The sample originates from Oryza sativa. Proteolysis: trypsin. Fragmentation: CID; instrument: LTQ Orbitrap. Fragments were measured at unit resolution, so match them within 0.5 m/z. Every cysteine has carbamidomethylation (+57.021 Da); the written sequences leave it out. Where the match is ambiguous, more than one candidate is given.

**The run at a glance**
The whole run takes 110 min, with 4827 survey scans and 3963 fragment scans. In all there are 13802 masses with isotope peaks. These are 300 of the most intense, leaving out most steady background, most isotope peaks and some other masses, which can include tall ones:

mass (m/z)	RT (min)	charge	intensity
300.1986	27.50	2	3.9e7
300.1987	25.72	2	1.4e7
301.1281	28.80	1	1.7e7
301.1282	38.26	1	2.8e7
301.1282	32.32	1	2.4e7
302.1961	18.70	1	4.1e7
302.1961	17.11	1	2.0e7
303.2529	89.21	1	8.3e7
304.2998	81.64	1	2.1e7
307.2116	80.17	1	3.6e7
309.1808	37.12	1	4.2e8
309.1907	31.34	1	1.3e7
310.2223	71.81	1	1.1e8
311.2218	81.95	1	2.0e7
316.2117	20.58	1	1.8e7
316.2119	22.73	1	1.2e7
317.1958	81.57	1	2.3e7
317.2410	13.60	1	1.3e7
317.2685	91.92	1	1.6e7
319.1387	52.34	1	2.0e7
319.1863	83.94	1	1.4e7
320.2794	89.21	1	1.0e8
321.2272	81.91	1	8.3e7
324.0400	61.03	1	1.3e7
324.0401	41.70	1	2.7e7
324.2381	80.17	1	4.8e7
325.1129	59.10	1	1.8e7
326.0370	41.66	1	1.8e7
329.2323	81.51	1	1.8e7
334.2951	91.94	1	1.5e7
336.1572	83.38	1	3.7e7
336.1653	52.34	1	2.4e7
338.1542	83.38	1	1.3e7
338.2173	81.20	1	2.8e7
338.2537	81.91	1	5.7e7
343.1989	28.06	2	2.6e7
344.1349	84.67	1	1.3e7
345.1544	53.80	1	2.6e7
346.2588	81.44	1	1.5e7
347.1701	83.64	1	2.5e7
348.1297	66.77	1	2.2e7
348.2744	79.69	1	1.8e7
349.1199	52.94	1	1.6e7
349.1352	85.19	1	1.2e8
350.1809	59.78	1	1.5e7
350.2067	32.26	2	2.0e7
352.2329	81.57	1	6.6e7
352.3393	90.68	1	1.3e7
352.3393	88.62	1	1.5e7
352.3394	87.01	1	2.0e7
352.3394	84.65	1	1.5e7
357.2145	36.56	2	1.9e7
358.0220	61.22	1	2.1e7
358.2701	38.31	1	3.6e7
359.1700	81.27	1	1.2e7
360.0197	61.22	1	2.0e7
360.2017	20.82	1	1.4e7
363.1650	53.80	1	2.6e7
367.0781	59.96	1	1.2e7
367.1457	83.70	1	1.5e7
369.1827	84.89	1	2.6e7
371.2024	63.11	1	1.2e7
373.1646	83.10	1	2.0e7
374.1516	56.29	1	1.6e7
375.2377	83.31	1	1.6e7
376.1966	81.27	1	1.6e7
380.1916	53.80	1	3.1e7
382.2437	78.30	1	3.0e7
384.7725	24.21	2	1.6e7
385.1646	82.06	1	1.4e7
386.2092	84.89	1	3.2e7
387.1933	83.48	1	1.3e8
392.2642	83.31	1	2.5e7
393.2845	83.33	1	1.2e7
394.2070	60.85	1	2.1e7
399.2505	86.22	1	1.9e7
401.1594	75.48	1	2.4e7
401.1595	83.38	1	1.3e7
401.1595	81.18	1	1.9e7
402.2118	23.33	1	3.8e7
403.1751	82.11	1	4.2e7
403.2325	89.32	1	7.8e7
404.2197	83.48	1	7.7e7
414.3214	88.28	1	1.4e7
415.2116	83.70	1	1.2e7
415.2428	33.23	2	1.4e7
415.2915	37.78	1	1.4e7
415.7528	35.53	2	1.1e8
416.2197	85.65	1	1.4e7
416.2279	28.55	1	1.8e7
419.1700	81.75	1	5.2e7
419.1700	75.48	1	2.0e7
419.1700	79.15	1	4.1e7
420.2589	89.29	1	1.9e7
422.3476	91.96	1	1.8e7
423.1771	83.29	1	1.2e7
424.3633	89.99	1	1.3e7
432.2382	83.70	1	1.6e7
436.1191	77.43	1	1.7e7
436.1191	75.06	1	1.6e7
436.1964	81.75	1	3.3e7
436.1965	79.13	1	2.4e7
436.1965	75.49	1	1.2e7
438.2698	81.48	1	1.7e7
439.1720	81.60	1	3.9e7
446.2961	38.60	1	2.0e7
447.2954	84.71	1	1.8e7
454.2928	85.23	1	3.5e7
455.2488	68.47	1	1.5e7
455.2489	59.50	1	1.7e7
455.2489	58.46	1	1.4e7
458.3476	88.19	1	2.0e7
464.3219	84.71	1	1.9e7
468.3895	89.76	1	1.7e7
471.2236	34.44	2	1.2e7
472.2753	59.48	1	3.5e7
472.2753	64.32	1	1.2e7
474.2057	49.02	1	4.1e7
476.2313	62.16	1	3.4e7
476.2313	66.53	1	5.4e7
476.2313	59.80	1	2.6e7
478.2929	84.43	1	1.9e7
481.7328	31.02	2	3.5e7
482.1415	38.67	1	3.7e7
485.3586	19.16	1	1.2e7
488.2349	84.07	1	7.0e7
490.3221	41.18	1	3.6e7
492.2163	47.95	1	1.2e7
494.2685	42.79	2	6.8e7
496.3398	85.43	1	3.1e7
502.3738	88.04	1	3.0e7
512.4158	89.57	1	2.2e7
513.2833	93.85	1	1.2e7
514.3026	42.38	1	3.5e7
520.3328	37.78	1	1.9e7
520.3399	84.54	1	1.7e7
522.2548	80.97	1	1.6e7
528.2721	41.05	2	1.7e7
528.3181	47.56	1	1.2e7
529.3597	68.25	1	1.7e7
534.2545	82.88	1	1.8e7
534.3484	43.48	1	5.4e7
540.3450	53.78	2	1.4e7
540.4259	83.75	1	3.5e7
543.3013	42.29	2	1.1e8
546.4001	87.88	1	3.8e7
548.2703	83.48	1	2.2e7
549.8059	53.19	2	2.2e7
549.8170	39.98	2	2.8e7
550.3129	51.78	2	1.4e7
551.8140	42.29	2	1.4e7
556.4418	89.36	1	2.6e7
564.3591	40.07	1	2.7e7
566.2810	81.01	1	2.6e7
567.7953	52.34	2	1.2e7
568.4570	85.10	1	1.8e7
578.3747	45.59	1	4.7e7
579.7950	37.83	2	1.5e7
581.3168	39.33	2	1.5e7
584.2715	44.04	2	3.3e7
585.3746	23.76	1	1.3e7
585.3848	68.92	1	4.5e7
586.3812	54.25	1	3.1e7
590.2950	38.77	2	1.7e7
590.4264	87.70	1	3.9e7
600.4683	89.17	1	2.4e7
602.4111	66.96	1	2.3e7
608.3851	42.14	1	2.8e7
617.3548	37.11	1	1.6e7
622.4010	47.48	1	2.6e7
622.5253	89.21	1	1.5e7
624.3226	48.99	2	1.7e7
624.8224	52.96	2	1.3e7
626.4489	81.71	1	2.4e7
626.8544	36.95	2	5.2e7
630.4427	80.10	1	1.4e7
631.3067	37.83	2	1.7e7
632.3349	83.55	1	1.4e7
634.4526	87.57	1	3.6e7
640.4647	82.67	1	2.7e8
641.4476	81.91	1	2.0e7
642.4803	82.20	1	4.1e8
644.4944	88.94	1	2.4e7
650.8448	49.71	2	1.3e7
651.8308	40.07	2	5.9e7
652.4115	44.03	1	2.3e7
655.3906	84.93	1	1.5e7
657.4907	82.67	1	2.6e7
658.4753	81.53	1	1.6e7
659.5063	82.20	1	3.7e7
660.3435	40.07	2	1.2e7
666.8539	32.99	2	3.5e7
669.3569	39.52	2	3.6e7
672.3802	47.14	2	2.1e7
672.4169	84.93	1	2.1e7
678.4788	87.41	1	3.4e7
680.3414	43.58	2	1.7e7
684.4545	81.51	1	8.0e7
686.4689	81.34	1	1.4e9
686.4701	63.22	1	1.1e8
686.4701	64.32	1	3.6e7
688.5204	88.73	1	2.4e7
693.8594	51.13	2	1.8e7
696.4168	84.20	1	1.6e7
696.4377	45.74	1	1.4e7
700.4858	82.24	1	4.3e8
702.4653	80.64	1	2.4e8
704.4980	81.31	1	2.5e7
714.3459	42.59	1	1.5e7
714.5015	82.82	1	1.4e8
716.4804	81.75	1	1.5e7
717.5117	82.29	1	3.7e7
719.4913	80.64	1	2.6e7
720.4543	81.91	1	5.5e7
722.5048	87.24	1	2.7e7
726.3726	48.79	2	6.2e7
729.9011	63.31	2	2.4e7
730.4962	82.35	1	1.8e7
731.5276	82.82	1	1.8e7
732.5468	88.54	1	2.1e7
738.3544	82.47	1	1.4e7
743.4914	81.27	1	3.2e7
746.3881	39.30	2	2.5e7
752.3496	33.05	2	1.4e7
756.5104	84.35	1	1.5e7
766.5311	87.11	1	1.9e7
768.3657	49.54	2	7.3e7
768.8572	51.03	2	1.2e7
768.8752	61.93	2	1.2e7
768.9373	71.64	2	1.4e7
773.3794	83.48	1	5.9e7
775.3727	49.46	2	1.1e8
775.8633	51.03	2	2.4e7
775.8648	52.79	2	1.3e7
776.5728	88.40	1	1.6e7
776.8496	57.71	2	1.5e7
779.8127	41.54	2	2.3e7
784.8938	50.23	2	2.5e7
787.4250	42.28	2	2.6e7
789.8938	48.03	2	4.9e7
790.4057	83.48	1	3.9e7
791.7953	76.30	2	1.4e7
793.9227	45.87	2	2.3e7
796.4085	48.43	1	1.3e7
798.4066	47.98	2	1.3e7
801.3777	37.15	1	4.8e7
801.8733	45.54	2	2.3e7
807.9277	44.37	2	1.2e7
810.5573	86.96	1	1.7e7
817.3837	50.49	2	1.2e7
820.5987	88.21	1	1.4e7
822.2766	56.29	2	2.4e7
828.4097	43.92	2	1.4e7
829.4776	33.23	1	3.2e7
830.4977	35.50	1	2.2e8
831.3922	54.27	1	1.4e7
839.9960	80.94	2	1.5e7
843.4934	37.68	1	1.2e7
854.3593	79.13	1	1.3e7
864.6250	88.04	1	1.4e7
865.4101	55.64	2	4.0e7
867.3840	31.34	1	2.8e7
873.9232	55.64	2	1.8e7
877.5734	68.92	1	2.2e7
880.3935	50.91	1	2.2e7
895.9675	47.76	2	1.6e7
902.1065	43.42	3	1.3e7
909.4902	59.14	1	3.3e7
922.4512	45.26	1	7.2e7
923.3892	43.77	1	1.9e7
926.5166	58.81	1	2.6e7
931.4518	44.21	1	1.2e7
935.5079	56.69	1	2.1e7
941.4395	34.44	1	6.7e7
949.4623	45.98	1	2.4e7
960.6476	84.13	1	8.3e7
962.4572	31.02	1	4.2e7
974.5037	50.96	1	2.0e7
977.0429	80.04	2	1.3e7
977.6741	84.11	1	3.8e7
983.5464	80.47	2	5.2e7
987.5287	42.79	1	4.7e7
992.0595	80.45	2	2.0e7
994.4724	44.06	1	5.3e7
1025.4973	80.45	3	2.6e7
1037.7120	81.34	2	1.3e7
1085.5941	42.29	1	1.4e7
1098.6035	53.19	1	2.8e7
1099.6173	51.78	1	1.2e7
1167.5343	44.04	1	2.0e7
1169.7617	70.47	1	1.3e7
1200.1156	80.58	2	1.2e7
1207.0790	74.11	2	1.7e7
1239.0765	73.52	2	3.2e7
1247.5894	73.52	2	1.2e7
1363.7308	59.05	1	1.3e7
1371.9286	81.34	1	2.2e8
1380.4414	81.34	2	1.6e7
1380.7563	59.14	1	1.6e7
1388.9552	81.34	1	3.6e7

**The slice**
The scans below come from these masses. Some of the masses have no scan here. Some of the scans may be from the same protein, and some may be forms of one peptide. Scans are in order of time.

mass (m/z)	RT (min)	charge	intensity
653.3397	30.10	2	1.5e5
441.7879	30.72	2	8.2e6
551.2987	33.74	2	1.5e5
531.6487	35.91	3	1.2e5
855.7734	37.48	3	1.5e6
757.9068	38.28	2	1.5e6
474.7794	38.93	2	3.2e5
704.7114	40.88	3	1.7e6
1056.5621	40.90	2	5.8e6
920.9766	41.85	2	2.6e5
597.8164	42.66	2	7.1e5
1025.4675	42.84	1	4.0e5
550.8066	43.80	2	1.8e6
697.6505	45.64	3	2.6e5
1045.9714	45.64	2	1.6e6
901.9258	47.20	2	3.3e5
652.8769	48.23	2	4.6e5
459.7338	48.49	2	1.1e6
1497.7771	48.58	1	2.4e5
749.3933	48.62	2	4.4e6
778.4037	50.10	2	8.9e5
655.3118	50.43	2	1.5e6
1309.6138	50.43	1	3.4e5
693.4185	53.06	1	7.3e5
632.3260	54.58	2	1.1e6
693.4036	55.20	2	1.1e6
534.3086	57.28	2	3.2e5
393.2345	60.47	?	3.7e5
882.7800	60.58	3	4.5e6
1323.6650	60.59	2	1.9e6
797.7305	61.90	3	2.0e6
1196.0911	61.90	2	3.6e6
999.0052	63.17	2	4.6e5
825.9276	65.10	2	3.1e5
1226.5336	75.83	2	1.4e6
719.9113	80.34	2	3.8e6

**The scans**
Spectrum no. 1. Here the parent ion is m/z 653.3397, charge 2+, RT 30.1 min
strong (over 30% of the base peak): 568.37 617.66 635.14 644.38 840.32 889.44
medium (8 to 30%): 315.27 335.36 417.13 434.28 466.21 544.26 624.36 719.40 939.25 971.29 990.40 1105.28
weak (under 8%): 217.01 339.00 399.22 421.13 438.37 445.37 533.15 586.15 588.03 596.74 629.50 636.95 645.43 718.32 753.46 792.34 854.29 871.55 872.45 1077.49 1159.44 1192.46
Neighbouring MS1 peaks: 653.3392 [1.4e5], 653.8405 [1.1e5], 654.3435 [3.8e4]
Peptide candidates:
* LSDTPCVVVTSK - 0.99
Source protein: Endoplasmin homolog (OsJ_22671, A3BFF4)
Fragment annotation: 889.44 [y8]; 644.38 [precursor-H2O++]; 1105.28 [y10]; 417.13 [b4]; 971.29 [b9]; 335.36 [y3]; 544.26 [y10-H2O++]; 990.40 [y9]; 434.28 [y4]; 533.15 [y5]; 596.74 [y11++]; 445.37 [y8++]; 854.29 [b8-H2O]; 1192.46 [y11]; 217.01 [y2-NH3]; 399.22 [b4-H2O]; 871.55 [y8-H2O]; 792.34 [y7]; 1159.44 [b11]

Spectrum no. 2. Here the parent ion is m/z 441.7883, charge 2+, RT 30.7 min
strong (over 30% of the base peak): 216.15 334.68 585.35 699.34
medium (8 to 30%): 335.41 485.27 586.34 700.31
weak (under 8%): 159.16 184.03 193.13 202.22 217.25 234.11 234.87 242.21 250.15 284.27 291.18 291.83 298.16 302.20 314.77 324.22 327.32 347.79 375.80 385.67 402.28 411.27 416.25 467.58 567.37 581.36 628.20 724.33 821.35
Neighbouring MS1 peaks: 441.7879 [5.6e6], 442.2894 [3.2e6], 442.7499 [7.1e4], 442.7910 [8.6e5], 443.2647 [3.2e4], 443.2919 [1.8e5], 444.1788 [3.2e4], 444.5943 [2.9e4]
Peptide candidates: not identified

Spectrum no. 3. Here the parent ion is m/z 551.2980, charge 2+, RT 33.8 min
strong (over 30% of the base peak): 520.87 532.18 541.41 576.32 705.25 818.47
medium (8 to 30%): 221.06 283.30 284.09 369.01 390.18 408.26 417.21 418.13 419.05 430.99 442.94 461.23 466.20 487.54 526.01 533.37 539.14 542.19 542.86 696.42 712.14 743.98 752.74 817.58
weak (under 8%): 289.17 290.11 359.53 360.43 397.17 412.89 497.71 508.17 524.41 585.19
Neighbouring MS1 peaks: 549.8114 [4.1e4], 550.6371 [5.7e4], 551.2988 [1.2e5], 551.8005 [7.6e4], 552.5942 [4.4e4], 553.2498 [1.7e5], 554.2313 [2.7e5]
Peptide candidates:
* LGIIEDATNR - 0.99
Source protein: Endoplasmin homolog (OsJ_22671, A3BFF4)
Fragment annotation: 705.25 [y6]; 818.47 [y7]; 576.32 [y5]; 390.18 [y3]; 461.23 [y4]; 284.09 [b3]; 466.20 [y8++]; 397.17 [b4]; 508.17 [b5-H2O]; 289.17 [y2]

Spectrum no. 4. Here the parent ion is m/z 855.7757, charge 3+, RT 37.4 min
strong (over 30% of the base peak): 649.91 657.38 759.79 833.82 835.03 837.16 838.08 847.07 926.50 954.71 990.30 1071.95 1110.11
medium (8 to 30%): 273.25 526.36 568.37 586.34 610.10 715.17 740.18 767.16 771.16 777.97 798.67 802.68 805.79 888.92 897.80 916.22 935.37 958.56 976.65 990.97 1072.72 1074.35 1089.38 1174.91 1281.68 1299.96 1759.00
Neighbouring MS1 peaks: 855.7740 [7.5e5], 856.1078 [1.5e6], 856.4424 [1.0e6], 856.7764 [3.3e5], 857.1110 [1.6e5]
Peptide candidates:
* FASVPSGGGGVAVAAAAPAAGGAGGAPAAEAK - 0.60
Source protein: Acidic ribosomal protein P2a-2 (Os01g0191100, A0A0P0UZY4), if the peptide is right
Fragment annotation: 926.50 [b24++]; 990.30 [b26++]; 954.71 [b25++]; 1110.11 [b29++]; 833.82 [b21++]; 657.38 [y7]; 586.34 [y6]; 1174.91 [b30++]; 888.92 [b23-H2O++]; 1074.35 [b28++]; 897.80 [b23++]; 1281.68 [b16-H2O]; 568.37 [y6-H2O]; 771.16 [y9]; 740.18 [y19++]; 805.79 [b20++]

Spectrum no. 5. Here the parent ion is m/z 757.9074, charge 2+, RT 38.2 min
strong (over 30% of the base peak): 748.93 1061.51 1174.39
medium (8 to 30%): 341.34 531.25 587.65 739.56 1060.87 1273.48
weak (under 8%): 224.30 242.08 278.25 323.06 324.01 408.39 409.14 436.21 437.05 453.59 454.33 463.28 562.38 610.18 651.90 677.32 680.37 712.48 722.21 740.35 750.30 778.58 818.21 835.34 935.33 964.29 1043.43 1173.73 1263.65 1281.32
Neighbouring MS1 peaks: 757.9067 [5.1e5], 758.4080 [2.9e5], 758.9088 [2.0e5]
Peptide candidates:
* QLVLPEGTDVTGASK - 0.99
Source protein: Acyl carrier protein (OsJ_30173, A3C125)
Fragment annotation: 1061.51 [y11]; 748.93 [precursor-H2O++]; 1174.39 [y12]; 531.25 [y11++]; 341.34 [b3]; 1273.48 [y13]; 587.65 [y12++]; 454.33 [b4]; 835.34 [y9]; 436.21 [b4-H2O]; 324.01 [b3-NH3]; 1043.43 [y11-H2O]; 323.06 [b3-H2O]; 242.08 [b2]; 964.29 [y10]

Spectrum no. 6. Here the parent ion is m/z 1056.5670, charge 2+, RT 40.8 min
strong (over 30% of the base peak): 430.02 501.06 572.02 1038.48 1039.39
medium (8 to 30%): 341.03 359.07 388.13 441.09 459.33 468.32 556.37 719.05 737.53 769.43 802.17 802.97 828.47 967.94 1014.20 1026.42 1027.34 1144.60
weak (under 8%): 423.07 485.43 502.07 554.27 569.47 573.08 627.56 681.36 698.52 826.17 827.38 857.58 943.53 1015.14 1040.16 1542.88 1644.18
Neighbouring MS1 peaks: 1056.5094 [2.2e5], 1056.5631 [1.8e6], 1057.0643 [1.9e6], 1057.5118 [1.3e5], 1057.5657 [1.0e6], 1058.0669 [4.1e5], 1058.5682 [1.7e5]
Peptide candidates:
* (+42.01)-AAATNAAAAAAAAPAPAPATPVPR - 0.50
* PTTQSISSAPSSAARGGRPRK - 0.20
Source protein: Os03g0795500 protein (LOC_Os03g58130, Q6F385), if the peptide is right
Fragment annotation, assuming the first: 737.53 [y7]; 1144.60 [y12]; 468.32 [y4]; 569.47 [y5]; 826.17 [b10]

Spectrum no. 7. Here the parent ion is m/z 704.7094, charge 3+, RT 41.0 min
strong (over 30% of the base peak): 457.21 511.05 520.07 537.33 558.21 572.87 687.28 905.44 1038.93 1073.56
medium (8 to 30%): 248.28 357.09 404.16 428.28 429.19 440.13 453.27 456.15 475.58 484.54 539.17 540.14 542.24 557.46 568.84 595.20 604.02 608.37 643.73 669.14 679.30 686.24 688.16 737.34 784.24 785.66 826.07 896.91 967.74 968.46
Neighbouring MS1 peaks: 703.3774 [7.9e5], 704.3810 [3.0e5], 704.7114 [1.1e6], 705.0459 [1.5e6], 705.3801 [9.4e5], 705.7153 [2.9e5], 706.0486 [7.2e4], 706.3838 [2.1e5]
Peptide candidates:
* (+42.01)-AAATNAAAAAAAAPAPAPATPVPR - 0.90
Source protein: Os03g0795500 protein (LOC_Os03g58130, Q6F385)
Fragment annotation: 1073.56 [y11]; 537.33 [y11++]; 520.07 [b13++]; 905.44 [y9]; 511.05 [b13-H2O++]; 572.87 [y12++]; 737.34 [y7]; 484.54 [b12++]; 608.37 [y13++]; 453.27 [y9++ or b5-H2O]; 679.30 [y15++ or b17-H2O++]; 357.09 [b4]; 968.46 [b12]; 643.73 [y14++ or b16-H2O++]; 542.24 [b6]; 595.20 [b7-H2O or b15-H2O++]; 568.84 [b14++]

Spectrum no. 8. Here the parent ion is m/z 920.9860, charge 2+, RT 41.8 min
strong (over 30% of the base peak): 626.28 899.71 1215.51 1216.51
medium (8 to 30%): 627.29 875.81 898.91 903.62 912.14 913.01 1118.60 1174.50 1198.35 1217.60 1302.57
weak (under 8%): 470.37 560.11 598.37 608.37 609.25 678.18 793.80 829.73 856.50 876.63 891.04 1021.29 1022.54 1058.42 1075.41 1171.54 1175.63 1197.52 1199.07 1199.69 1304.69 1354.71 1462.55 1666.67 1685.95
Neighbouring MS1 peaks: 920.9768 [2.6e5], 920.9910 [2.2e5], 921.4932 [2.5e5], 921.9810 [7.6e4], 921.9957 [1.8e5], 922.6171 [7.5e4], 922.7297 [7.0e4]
Peptide candidates:
* (+42.01)-AAALTRPPPGTVQCFGR - 0.90
Source protein: Small ribosomal subunit protein uS9 (RPS16A, Q0IQF7)
Fragment annotation: 1215.51 [y11]; 1216.51 [y11 iso1]; 626.28 [b6]; 912.14 [precursor-H2O++]; 1198.35 [y11-NH3]; 627.29 [b6 iso1]; 1174.50 [b12]; 1302.57 [b13]; 1118.60 [y10]; 1462.55 [b14]; 1021.29 [y9]; 1197.52 [y11-H2O]; 598.37 [a6]; 1666.67 [b16]; 1175.63 [b12 iso1]; 793.80 [y14++]; 560.11 [y10++]; 1075.41 [b11]; 1058.42 [b11-NH3]

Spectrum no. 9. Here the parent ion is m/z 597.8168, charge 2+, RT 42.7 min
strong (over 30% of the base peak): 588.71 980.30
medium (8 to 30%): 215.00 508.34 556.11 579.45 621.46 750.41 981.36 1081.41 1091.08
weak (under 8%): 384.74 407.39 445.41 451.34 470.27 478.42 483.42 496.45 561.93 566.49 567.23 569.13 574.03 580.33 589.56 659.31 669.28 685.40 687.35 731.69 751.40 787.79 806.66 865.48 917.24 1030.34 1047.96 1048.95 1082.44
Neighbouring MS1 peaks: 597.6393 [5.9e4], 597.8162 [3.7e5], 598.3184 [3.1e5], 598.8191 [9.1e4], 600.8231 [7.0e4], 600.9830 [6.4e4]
Peptide candidates:
* LTDDEITFIK - 0.99
Source protein: Os01g0283100 protein (Os01g0283100, Q5N7E8)
Fragment annotation: 980.30 [y8]; 588.71 [precursor-H2O++]; 981.36 [y8 iso1]; 1081.41 [y9]; 215.00 [b2]; 508.34 [y4]; 750.41 [y6]; 621.46 [y5]; 556.11 [b5-H2O]; 687.35 [b6]; 865.48 [y7]; 407.39 [y3]; 669.28 [b6-H2O]; 751.40 [y6 iso1]; 1082.44 [y9 iso1]; 659.31 [a6]

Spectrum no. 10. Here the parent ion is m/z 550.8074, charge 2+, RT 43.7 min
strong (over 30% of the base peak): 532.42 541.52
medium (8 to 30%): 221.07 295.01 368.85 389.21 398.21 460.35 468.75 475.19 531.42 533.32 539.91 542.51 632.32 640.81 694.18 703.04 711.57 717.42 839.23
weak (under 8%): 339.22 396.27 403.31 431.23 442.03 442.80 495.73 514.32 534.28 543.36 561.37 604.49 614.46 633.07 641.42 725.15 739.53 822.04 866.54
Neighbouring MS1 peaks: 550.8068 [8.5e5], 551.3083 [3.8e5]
Peptide candidates:
* (+42.01)-AAAAAAATATLR - 0.45
* (+42.01)-AAAAAAATATIR - 0.45
Source protein: Lactoylglutathione lyase-like (Os06g0158700, Q0DEE1)
Fragment annotation, assuming the first: 541.52 [precursor-H2O++]; 694.18 [b9-H2O]; 460.35 [y4]; 632.32 [y6]; 389.21 [y3]; 398.21 [b5]; 641.42 [b8]; 561.37 [y5]; 614.46 [y6-H2O]

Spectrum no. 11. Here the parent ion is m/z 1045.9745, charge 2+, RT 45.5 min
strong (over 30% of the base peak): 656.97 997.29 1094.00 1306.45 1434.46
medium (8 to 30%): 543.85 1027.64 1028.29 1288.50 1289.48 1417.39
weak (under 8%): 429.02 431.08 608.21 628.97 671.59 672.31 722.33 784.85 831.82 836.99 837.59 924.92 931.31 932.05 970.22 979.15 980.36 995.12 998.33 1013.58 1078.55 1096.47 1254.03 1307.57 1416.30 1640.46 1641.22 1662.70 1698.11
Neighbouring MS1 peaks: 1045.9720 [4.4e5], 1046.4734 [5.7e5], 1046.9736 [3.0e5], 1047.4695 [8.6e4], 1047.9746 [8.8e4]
Peptide candidates:
* (+42.01)-ADAEDIQPLVCDNGTGM(+15.99)VK - 0.99
Source protein: Actin-1 (ACT1, Q10DV7) (or a close relative)
Fragment annotation: 1306.45 [y12]; 997.29 [y9]; 656.97 [b6]; 1434.46 [y13]; 543.85 [b5]; 1417.39 [y13-NH3]; 1288.50 [y12-H2O]; 1289.48 [y12-H2O iso1]; 1096.47 [y10]; 429.02 [b4]; 831.82 [y15++]; 979.15 [y9-H2O]; 608.21 [y6]; 998.33 [y9 iso1]; 1662.70 [y15]; 1307.57 [y12 iso1]; 628.97 [a6]; 932.05 [y17++]; 722.33 [y7]; 836.99 [y8]

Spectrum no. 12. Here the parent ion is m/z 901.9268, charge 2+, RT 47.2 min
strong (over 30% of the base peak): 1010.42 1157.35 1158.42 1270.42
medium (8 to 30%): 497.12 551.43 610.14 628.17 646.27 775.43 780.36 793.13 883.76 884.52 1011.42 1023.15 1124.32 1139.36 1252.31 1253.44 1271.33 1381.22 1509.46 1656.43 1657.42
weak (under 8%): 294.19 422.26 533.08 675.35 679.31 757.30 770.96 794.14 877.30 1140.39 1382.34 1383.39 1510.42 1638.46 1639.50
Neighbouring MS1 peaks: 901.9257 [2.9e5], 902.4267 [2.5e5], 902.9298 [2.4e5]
Peptide candidates:
* SSASSLLFDDTQEQFK - 0.99
Source protein: Isovaleryl-CoA dehydrogenase, mitochondrial (Os05g0125500, Q75IM9)
Fragment annotation: 1157.35 [y9]; 1010.42 [y8]; 1270.42 [y10]; 1158.42 [y9 iso1]; 1252.31 [b12]; 1271.33 [y10 iso1]; 628.17 [b7-H2O]; 1509.46 [b14]; 1011.42 [y8 iso1]; 1656.43 [b15]; 793.13 [b8]; 646.27 [b7]; 1381.22 [b13]; 1657.42 [b15 iso1]; 1253.44 [b12 iso1]; 1139.36 [y9-H2O]; 1023.15 [b10]; 780.36 [y6]; 1124.32 [b11]; 679.31 [y5]; 422.26 [y3]; 1638.46 [b15-H2O]; 1510.42 [b14 iso1]; 794.14 [b8 iso1]; 877.30 [y7-H2O]; 1382.34 [b13 iso1]; 294.19 [y2]

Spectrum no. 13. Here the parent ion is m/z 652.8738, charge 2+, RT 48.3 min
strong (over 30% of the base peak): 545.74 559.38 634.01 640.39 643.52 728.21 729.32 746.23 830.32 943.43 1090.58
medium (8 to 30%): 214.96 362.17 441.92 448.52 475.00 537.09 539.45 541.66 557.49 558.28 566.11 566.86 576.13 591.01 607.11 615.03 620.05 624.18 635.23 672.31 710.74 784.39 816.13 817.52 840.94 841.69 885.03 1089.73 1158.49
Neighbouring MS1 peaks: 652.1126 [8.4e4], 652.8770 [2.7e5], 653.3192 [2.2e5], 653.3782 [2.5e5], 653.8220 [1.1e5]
Peptide candidates:
* TIFITGLPTDVK - 0.95
Source protein: Mec-8 (OSJNBa0012K14.14, Q6YW21)
Fragment annotation: 830.32 [y8]; 1090.58 [y10]; 729.32 [y7]; 559.38 [y5]; 746.23 [b7]; 643.52 [precursor-H2O++]; 545.74 [y10++]; 943.43 [y9]; 1158.49 [b11]; 558.28 [b5-H2O]; 576.13 [b5]; 672.31 [y6]; 475.00 [b4]; 214.96 [b2]; 362.17 [b3]

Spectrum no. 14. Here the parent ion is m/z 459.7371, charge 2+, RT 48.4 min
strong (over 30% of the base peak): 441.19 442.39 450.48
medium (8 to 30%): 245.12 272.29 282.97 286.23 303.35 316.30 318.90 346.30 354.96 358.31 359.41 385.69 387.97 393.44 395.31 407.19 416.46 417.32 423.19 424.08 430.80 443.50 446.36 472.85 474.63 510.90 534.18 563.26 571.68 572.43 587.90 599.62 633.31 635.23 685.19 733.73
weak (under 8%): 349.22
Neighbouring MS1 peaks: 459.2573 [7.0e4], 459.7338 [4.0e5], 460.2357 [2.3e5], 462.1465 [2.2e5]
Peptide candidates:
* ERVGADGSK - 0.45
Source protein: phosphoglucomutase (alpha-D-glucose-1,6-bisphosphate-dependent) (OSJNBb0033N16.5, A0A0P0W2Q2), if the peptide is right
Fragment annotation: 450.48 [precursor-H2O++]; 395.31 [y8++]; 633.31 [y7]; 286.23 [b2]; 685.19 [b7]; 534.18 [y6]

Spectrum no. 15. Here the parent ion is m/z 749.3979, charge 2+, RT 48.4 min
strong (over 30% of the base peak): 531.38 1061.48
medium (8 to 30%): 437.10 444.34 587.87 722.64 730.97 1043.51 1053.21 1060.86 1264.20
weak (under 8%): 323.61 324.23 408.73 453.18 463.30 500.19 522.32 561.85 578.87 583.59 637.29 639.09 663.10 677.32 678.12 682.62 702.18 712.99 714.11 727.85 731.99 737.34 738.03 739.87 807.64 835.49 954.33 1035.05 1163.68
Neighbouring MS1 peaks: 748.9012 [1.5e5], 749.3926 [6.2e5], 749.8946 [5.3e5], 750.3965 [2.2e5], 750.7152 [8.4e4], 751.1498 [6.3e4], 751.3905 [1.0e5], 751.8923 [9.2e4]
Against scan 5, this peptide measures about 17.02 Da lighter. Recurring here: scan 5's y9, y11, y11++ and y12++. Shifted by that mass: scan 5's b3 to 324.23, b4 to 437.10.
Peptide candidates:
* (-17.03)-QLVLPEGTDVTGASK - 0.90
Source protein: Acyl carrier protein (OsJ_30173, A3C125)
Fragment annotation: 1061.48 [y11]; 531.38 [y11++]; 1043.51 [y11-H2O]; 587.87 [y12++]; 437.10 [b4]; 835.49 [y9]; 324.23 [b3]; 637.29 [y13++]; 463.30 [y5]; 677.32 [y7]

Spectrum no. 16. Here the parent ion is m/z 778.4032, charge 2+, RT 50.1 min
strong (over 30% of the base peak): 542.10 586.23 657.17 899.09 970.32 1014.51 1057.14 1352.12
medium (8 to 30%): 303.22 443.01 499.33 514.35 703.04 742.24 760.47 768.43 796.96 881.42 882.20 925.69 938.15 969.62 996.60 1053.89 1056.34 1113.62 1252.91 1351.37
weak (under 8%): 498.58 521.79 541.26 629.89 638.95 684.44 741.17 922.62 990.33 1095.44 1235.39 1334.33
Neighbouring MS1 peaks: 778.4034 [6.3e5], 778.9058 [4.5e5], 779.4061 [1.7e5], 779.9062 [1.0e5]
Peptide candidates:
* (-17.03)-QPAYVDLEASPVVGK - 0.99
Source protein: YbaK/aminoacyl-tRNA synthetase-associated domain-containing protein (OsJ_08514, B9F3F2)
Fragment annotation: 657.17 [b6 or y7]; 1014.51 [y10]; 1057.14 [b10]; 542.10 [b5]; 586.23 [y6]; 899.09 [b8 or y9]; 970.32 [b9]; 1113.62 [y11]; 499.33 [y5]; 443.01 [b4]; 768.43 [y8-H2O]; 882.20 [b8-NH3]; 303.22 [y3]; 742.24 [a7]; 881.42 [y9-H2O or b8-H2O]; 1235.39 [b12-H2O]; 1334.33 [b13-H2O]; 1095.44 [y11-H2O]; 629.89 [y12-H2O++]; 498.58 [y10-H2O++]

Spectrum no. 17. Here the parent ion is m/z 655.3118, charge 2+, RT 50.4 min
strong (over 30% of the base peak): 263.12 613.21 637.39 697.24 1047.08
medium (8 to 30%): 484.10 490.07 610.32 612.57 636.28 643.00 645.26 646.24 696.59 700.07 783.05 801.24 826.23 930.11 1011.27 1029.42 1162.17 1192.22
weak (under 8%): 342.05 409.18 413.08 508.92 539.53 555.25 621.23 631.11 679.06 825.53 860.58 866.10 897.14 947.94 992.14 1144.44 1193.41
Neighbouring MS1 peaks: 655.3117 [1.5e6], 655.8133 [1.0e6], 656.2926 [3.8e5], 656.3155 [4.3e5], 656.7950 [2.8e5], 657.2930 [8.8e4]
Peptide candidates:
* AIDLAESTFVDE - 0.99
Source protein: Anthranilate synthase alpha subunit 1, chloroplastic (ASA1, Q94GF1)
Fragment annotation: 613.21 [b6]; 697.24 [y6]; 263.12 [y2]; 1029.42 [b10-H2O]; 826.23 [y7]; 484.10 [b5]; 801.24 [b8]; 610.32 [y5]; 700.07 [b7]; 992.14 [y9-H2O]; 897.14 [y8]; 413.08 [b4]; 508.92 [y4]; 1144.44 [b11-H2O]; 679.06 [y6-H2O]

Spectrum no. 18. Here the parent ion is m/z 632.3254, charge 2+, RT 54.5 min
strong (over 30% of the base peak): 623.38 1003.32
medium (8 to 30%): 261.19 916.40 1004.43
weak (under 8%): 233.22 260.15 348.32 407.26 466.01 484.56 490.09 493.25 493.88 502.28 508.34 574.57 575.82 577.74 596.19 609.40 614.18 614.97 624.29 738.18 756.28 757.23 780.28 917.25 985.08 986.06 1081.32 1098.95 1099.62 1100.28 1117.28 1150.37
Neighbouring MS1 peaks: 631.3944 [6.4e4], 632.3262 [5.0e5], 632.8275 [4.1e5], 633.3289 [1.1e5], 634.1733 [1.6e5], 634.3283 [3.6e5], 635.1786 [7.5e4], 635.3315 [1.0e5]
Peptide candidates:
* IFSCFTTFLK - 0.99
Source protein: Probable glutathione S-transferase DHAR1, cytosolic (DHAR1, Q65XA0)
Fragment annotation: 1003.32 [y8]; 623.38 [precursor-H2O++]; 261.19 [b2]; 916.40 [y7]; 233.22 [a2]; 493.25 [y8-H2O++]; 1117.28 [b9]; 1150.37 [y9]; 575.82 [y9++]; 609.40 [y5]; 502.28 [y8++]; 260.15 [y2]; 917.25 [y7 iso1]; 407.26 [y3]

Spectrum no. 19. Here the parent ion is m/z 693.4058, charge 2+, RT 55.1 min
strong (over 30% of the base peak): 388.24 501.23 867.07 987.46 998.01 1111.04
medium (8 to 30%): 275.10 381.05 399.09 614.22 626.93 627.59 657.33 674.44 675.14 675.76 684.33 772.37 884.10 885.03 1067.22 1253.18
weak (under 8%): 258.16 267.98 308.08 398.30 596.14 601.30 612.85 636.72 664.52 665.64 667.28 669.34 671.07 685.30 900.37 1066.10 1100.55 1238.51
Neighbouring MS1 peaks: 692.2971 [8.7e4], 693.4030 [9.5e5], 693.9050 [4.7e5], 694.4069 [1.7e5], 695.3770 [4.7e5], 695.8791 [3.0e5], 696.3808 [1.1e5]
Peptide candidates:
* (+42.01)-AATISQASLLLQK - 0.99
Source protein: E2 ubiquitin-conjugating enzyme (Os01g0839700, A0A8J8XQ44)
Fragment annotation: 501.23 [y4]; 388.24 [y3]; 987.46 [y9]; 772.37 [y7]; 399.09 [b4]; 381.05 [b4-H2O]; 614.22 [b6]; 275.10 [y2]; 657.33 [a7]; 267.98 [b3-H2O]; 601.30 [y11++]; 685.30 [b7]; 900.37 [y8]; 667.28 [b7-H2O]; 1100.55 [y10]; 636.72 [y12++]; 596.14 [b6-H2O]

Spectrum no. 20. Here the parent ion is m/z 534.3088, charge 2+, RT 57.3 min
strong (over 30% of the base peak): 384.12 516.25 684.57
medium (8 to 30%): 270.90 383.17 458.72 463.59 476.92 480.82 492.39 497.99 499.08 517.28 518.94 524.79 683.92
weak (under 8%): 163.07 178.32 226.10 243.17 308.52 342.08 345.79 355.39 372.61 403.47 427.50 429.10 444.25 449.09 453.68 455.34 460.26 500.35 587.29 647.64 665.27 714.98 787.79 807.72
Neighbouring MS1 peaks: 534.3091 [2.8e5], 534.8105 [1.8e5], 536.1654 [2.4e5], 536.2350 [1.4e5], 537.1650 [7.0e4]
Peptide candidates:
* (+42.01)-VEIPAIDLR - 0.99
Source protein: 2-oxoglutarate-dependent dioxygenase DAO (DAO, Q7XKU5)
Fragment annotation: 684.57 [y6]; 516.25 [y4]; 384.12 [b3]; 463.59 [y8++]; 517.28 [y4 iso1]; 270.90 [b2]; 243.17 [a2]; 665.27 [b6]; 587.29 [y5]

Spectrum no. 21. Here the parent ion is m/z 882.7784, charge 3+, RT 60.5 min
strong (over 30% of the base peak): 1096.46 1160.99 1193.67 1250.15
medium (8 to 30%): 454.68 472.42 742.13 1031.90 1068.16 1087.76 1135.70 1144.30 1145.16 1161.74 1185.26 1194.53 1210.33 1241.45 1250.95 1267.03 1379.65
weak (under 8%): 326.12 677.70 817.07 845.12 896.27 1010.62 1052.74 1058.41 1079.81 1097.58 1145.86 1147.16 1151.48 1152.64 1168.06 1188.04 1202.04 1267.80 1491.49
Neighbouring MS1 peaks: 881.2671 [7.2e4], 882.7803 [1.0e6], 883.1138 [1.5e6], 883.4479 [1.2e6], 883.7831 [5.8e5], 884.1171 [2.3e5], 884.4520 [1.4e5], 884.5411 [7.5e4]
Peptide candidates:
* (+42.01)-ALVEGNNGVSGGAVSFSEEQEALVLK - 0.90
Source protein: Anaerobic nitrite reductase NSHB2 (NSHB2, O04985)
Fragment annotation: 1096.46 [y22++]; 1160.99 [y23++]; 1250.15 [b25++]; 1193.67 [b24++]; 1144.30 [b23++]; 1210.33 [y24++]; 1087.76 [y22-H2O++ or b22++]; 1267.03 [y25++]; 1135.70 [b23-H2O++]; 1185.26 [b24-H2O++]; 1068.16 [y21++]; 1241.45 [b25-H2O++]; 1379.65 [y12]; 472.42 [y4]; 896.27 [b9]; 326.12 [b3]; 1058.41 [y9]; 1151.48 [b13-NH3]; 1152.64 [b13-NH3 iso1]; 677.70 [b15++]; 1052.74 [b21++]

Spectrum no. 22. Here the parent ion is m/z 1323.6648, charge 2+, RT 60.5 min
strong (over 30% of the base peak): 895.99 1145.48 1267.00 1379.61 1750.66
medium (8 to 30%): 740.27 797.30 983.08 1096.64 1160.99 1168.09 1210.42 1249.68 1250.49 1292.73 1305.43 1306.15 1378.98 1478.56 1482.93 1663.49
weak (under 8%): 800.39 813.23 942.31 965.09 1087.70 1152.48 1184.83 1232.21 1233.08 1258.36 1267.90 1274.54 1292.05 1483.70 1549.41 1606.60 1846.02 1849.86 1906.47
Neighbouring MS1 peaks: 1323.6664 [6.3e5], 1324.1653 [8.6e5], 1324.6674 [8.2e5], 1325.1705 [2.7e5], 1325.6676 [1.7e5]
Same neutral mass as scan 21, at another charge and at about the same time. Shared peaks include scan 21's b9, y12, y22++, y23++, y24++ and y25++.
Peptide candidates:
* (+42.01)-ALVEGNNGVSGGAVSFSEEQEALVLK - 0.99
Source protein: Anaerobic nitrite reductase NSHB2 (NSHB2, O04985)
Fragment annotation: 1267.00 [y25++]; 1379.61 [y12]; 1750.66 [y17]; 895.99 [b9]; 1145.48 [y10]; 1663.49 [y16]; 1160.99 [y23++]; 1478.56 [y13]; 1096.64 [y22++]; 1292.73 [y11]; 1168.09 [b13]; 983.08 [b10]; 740.27 [b7]; 797.30 [b8]; 1210.42 [y24++]; 1274.54 [y11-H2O]; 1606.60 [y15]; 1849.86 [y18]; 800.39 [y7]; 965.09 [b10-H2O]

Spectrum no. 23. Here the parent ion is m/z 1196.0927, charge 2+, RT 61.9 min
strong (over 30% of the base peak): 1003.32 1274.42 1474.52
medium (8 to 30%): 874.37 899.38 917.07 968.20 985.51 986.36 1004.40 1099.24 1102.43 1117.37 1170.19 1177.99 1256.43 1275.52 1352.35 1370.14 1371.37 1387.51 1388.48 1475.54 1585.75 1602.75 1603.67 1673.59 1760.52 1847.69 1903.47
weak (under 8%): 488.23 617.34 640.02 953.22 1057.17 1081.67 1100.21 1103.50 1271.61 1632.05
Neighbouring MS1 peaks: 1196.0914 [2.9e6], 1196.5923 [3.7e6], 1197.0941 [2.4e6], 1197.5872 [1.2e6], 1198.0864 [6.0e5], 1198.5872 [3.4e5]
Peptide candidates:
* ISVDESSAQSIATVEDAAELIDK - 0.99
Source protein: Acyl carrier protein (OsJ_30173, A3C125)
Fragment annotation: 1274.42 [y12]; 1003.32 [y9]; 1474.52 [y14]; 1275.52 [y12 iso1]; 1099.24 [b11-H2O]; 1387.51 [y13]; 1102.43 [y10]; 1475.54 [y14 iso1]; 874.37 [y8]; 1117.37 [b11]; 1170.19 [b12-H2O]; 1602.75 [y15]; 1256.43 [y12-H2O]; 1603.67 [y15 iso1]; 1673.59 [y16]; 986.36 [b10-H2O or y9-NH3]; 1847.69 [y18]; 899.38 [b9-H2O]; 1760.52 [y17]; 917.07 [b9]; 1585.75 [y15-NH3]; 1903.47 [b19]; 617.34 [y5]; 1103.50 [y10 iso1]; 1271.61 [b13-H2O]; 488.23 [y4]

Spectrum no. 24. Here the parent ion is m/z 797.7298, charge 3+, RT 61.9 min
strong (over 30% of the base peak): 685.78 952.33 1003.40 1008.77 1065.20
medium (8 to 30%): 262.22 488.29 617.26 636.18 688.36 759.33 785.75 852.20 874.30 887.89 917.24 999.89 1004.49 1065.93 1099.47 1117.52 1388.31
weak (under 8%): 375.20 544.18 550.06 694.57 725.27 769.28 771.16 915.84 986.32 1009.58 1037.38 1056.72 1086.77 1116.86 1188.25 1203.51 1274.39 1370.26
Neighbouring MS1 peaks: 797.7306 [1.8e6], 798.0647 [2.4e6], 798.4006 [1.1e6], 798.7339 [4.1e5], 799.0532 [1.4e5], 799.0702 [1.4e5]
Same neutral mass as scan 23, at another charge and at about the same time. The peaks in common include that scan's b9, b11, y4, y5, y8 and y9.
Peptide candidates:
* ISVDESSAQSIATVEDAAELIDK - 0.99
Source protein: Acyl carrier protein (OsJ_30173, A3C125)
Fragment annotation: 1065.20 [b21++]; 1008.77 [b20++]; 1003.40 [y9]; 952.33 [b19++]; 887.89 [b18++]; 488.29 [y4]; 617.26 [y5]; 874.30 [y8]; 262.22 [y2]; 852.20 [b17++]; 759.33 [y7]; 688.36 [y6]; 636.18 [b13-H2O++]; 917.24 [b9]; 1117.52 [b11]; 999.89 [b20-H2O++]; 1099.47 [b11-H2O]; 1037.38 [y20-H2O++]; 375.20 [y3]; 1203.51 [y11]; 544.18 [b5]

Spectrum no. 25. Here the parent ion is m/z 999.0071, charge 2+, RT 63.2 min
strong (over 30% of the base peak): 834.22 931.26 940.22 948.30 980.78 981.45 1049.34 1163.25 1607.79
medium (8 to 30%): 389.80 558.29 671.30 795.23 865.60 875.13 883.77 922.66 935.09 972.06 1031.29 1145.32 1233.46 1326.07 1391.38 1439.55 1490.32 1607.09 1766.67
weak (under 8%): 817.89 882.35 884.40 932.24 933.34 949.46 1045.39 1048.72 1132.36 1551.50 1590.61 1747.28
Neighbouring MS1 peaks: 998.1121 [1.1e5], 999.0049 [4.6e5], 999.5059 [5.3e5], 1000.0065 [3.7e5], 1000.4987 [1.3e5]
Peptide candidates:
* YLLPALYNPSTGTCNTLV - 0.99
Source protein: Os02g0756600 protein (Os02g0756600, Q6Z677)
Fragment annotation: 834.22 [b7]; 931.26 [b8-NH3]; 1163.25 [y11]; 948.30 [b8]; 1049.34 [y10]; 1607.79 [y15]; 671.30 [b6]; 558.29 [b5]; 1439.55 [y13]; 1766.67 [b16]; 1233.46 [b11]; 1031.29 [y10-H2O]; 389.80 [b3]; 1145.32 [y11-H2O]; 1391.38 [b13]; 1045.39 [b9]; 1132.36 [b10]; 1551.50 [b14]; 1590.61 [y15-NH3]; 932.24 [b8-NH3 iso1]; 949.46 [b8 iso1]

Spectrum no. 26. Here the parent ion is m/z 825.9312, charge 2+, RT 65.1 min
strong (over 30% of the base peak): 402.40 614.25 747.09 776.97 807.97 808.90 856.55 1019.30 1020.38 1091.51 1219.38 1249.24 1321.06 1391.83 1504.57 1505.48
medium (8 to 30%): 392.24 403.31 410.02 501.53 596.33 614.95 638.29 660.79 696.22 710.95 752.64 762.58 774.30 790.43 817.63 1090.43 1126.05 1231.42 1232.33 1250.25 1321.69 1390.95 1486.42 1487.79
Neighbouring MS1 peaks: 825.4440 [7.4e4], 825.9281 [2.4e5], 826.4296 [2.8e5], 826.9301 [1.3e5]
Peptide candidates:
* SAWSEAYNQLVAAIK - 0.99
Source protein: Anaerobic nitrite reductase NSHB2 (NSHB2, O04985)
Fragment annotation: 1504.57 [b14]; 1019.30 [y9]; 1249.24 [b11]; 614.25 [y6]; 1020.38 [y9 iso1]; 1505.48 [b14 iso1]; 402.40 [y4]; 747.09 [y13++]; 856.55 [y8]; 1219.38 [y11]; 1486.42 [b14-H2O]; 1231.42 [b11-H2O]; 1090.43 [y10]; 403.31 [y4 iso1]; 817.63 [precursor-NH3++]; 1250.25 [b11 iso1]; 1232.33 [b11-H2O iso1]; 596.33 [y6-H2O]

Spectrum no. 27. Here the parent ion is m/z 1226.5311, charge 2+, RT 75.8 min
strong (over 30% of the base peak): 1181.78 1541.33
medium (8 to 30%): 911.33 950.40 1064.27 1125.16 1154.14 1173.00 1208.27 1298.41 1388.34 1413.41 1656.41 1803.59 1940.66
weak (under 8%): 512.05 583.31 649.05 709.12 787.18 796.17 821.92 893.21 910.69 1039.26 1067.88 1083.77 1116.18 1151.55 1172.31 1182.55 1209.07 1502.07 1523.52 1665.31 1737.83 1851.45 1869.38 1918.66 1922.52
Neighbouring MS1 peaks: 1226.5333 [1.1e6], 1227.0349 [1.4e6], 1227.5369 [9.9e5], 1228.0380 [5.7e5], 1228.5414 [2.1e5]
Peptide candidates:
* GPLPFAGFYNSFDGADFDDTDLA - 0.99
Source protein: Os02g0620200 protein (Os02g0620200, A0A0P0VLZ6)
Fragment annotation: 1541.33 [b15]; 950.40 [b9]; 911.33 [y8]; 1656.41 [b16]; 1803.59 [b17]; 1154.14 [y11]; 1940.66 [y18]; 1298.41 [b12]; 1413.41 [b13]; 1064.27 [b10]; 1388.34 [y13]; 796.17 [y7]; 1039.26 [y10]; 1918.66 [b18]; 787.18 [b8]; 1523.52 [b15-H2O]; 512.05 [b5]; 1851.45 [y17-H2O]; 1665.31 [y15]; 1151.55 [b11]; 583.31 [b6]; 893.21 [y8-H2O]; 649.05 [y6]; 1922.52 [y18-H2O]

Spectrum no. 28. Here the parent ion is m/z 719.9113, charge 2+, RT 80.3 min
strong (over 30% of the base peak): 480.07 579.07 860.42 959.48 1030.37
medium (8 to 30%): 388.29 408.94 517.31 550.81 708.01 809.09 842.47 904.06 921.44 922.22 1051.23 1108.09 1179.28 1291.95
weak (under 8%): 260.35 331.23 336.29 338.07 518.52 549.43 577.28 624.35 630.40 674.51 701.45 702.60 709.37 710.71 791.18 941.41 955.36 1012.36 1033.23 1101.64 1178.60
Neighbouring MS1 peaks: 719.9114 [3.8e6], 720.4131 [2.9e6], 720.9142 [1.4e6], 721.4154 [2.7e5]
Peptide candidates:
* (-17.03)-QLLAAVETLEGALK - 0.90
* (-17.03)-QILAAVETLEGALK - 0.05
Source protein: glutathione transferase (Os10g0528300, Q7G7F5)
Fragment annotation, assuming the first: 860.42 [y8]; 579.07 [b6]; 480.07 [b5]; 1030.37 [y10]; 959.48 [y9]; 1179.28 [b12]; 388.29 [y4]; 1051.23 [b10]; 408.94 [b4]; 517.31 [y5]; 708.01 [b7]; 922.22 [b9]; 1108.09 [b11]; 809.09 [b8]; 710.71 [precursor-H2O++]; 630.40 [y6]; 1101.64 [y11]; 338.07 [b3]; 1012.36 [y10-H2O]; 791.18 [b8-H2O]; 941.41 [y9-H2O]; 1033.23 [b10-H2O]

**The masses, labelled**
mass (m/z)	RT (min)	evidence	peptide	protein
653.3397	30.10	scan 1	LSDTPCVVVTSK	Endoplasmin homolog (A3BFF4)
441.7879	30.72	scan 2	not assigned	-
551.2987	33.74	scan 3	LGIIEDATNR	Endoplasmin homolog (A3BFF4)
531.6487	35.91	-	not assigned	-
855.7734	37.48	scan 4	FASVPSGGGGVAVAAAAPAAGGAGGAPAAEAK (uncertain)	Acidic ribosomal protein P2a-2 (A0A0P0UZY4), if the peptide is right
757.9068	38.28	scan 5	QLVLPEGTDVTGASK	Acyl carrier protein (A3C125)
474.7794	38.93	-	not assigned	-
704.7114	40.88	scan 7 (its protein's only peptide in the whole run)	(+42.01)-AAATNAAAAAAAAPAPAPATPVPR	Os03g0795500 protein (Q6F385) (rests on one peptide)
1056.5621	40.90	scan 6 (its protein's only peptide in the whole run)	(+42.01)-AAATNAAAAAAAAPAPAPATPVPR (uncertain)	Os03g0795500 protein (Q6F385), if the peptide is right (rests on one peptide)
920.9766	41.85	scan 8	(+42.01)-AAALTRPPPGTVQCFGR	RPS16A
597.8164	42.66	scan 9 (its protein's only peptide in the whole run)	LTDDEITFIK	Os01g0283100 protein (Q5N7E8) (rests on one peptide)
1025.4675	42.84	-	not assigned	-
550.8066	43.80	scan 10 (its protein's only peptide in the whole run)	(+42.01)-AAAAAAATATLR (I or L uncertain)	Lactoylglutathione lyase-like (Q0DEE1) (rests on one peptide)
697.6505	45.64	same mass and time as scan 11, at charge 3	(+42.01)-ADAEDIQPLVCDNGTGM(+15.99)VK	ACT1 (or a close relative)
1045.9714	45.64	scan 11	(+42.01)-ADAEDIQPLVCDNGTGM(+15.99)VK	ACT1 (or a close relative)
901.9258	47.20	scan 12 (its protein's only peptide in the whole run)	SSASSLLFDDTQEQFK	Os05g0125500 (rests on one peptide)
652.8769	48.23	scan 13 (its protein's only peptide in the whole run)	TIFITGLPTDVK	Mec-8 (Q6YW21) (rests on one peptide)
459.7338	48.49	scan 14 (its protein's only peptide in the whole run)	ERVGADGSK (only a guess)	phosphoglucomutase (alpha-D-glucose-1,6-bisphosphate-dependent) (A0A0P0W2Q2), if the peptide is right (rests on one peptide)
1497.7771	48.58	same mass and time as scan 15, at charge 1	(-17.03)-QLVLPEGTDVTGASK	Acyl carrier protein (A3C125)
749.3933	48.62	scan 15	(-17.03)-QLVLPEGTDVTGASK	Acyl carrier protein (A3C125)
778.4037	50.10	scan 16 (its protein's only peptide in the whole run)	(-17.03)-QPAYVDLEASPVVGK	YbaK/aminoacyl-tRNA synthetase-associated domain-containing protein (B9F3F2) (rests on one peptide)
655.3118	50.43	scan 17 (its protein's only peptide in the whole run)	AIDLAESTFVDE	ASA1 (rests on one peptide)
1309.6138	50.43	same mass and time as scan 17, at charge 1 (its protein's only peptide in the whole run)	AIDLAESTFVDE	ASA1 (rests on one peptide)
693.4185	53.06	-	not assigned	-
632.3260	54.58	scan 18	IFSCFTTFLK	DHAR1
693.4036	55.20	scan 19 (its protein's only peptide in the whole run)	(+42.01)-AATISQASLLLQK	E2 ubiquitin-conjugating enzyme (A0A8J8XQ44) (rests on one peptide)
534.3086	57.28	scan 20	(+42.01)-VEIPAIDLR	DAO
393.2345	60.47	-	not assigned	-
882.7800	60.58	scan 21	(+42.01)-ALVEGNNGVSGGAVSFSEEQEALVLK	NSHB2
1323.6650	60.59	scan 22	(+42.01)-ALVEGNNGVSGGAVSFSEEQEALVLK	NSHB2
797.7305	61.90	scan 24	ISVDESSAQSIATVEDAAELIDK	Acyl carrier protein (A3C125)
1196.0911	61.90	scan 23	ISVDESSAQSIATVEDAAELIDK	Acyl carrier protein (A3C125)
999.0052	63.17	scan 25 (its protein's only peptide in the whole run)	YLLPALYNPSTGTCNTLV	Os02g0756600 protein (Q6Z677) (rests on one peptide)
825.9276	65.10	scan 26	SAWSEAYNQLVAAIK	NSHB2
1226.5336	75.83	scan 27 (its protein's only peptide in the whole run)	GPLPFAGFYNSFDGADFDDTDLA	Os02g0620200 protein (A0A0P0VLZ6) (rests on one peptide)
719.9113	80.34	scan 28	(-17.03)-QLLAAVETLEGALK	glutathione transferase (Q7G7F5)

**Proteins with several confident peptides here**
- Scans 1 and 3: 2 peptides of Endoplasmin homolog (OsJ_22671, A3BFF4). These scans cover residues 551-560 and 693-704 of its 838 residues.
- Scans 5, 15, 23 and 24: 2 peptides of Acyl carrier protein (OsJ_30173, A3C125). These scans cover residues 69-83 and 107-129 of its 135 residues.
- Scans 21, 22 and 26: 2 peptides of Anaerobic nitrite reductase NSHB2 (NSHB2, O04985). These scans cover residues 2-27 and 148-162 of its 169 residues.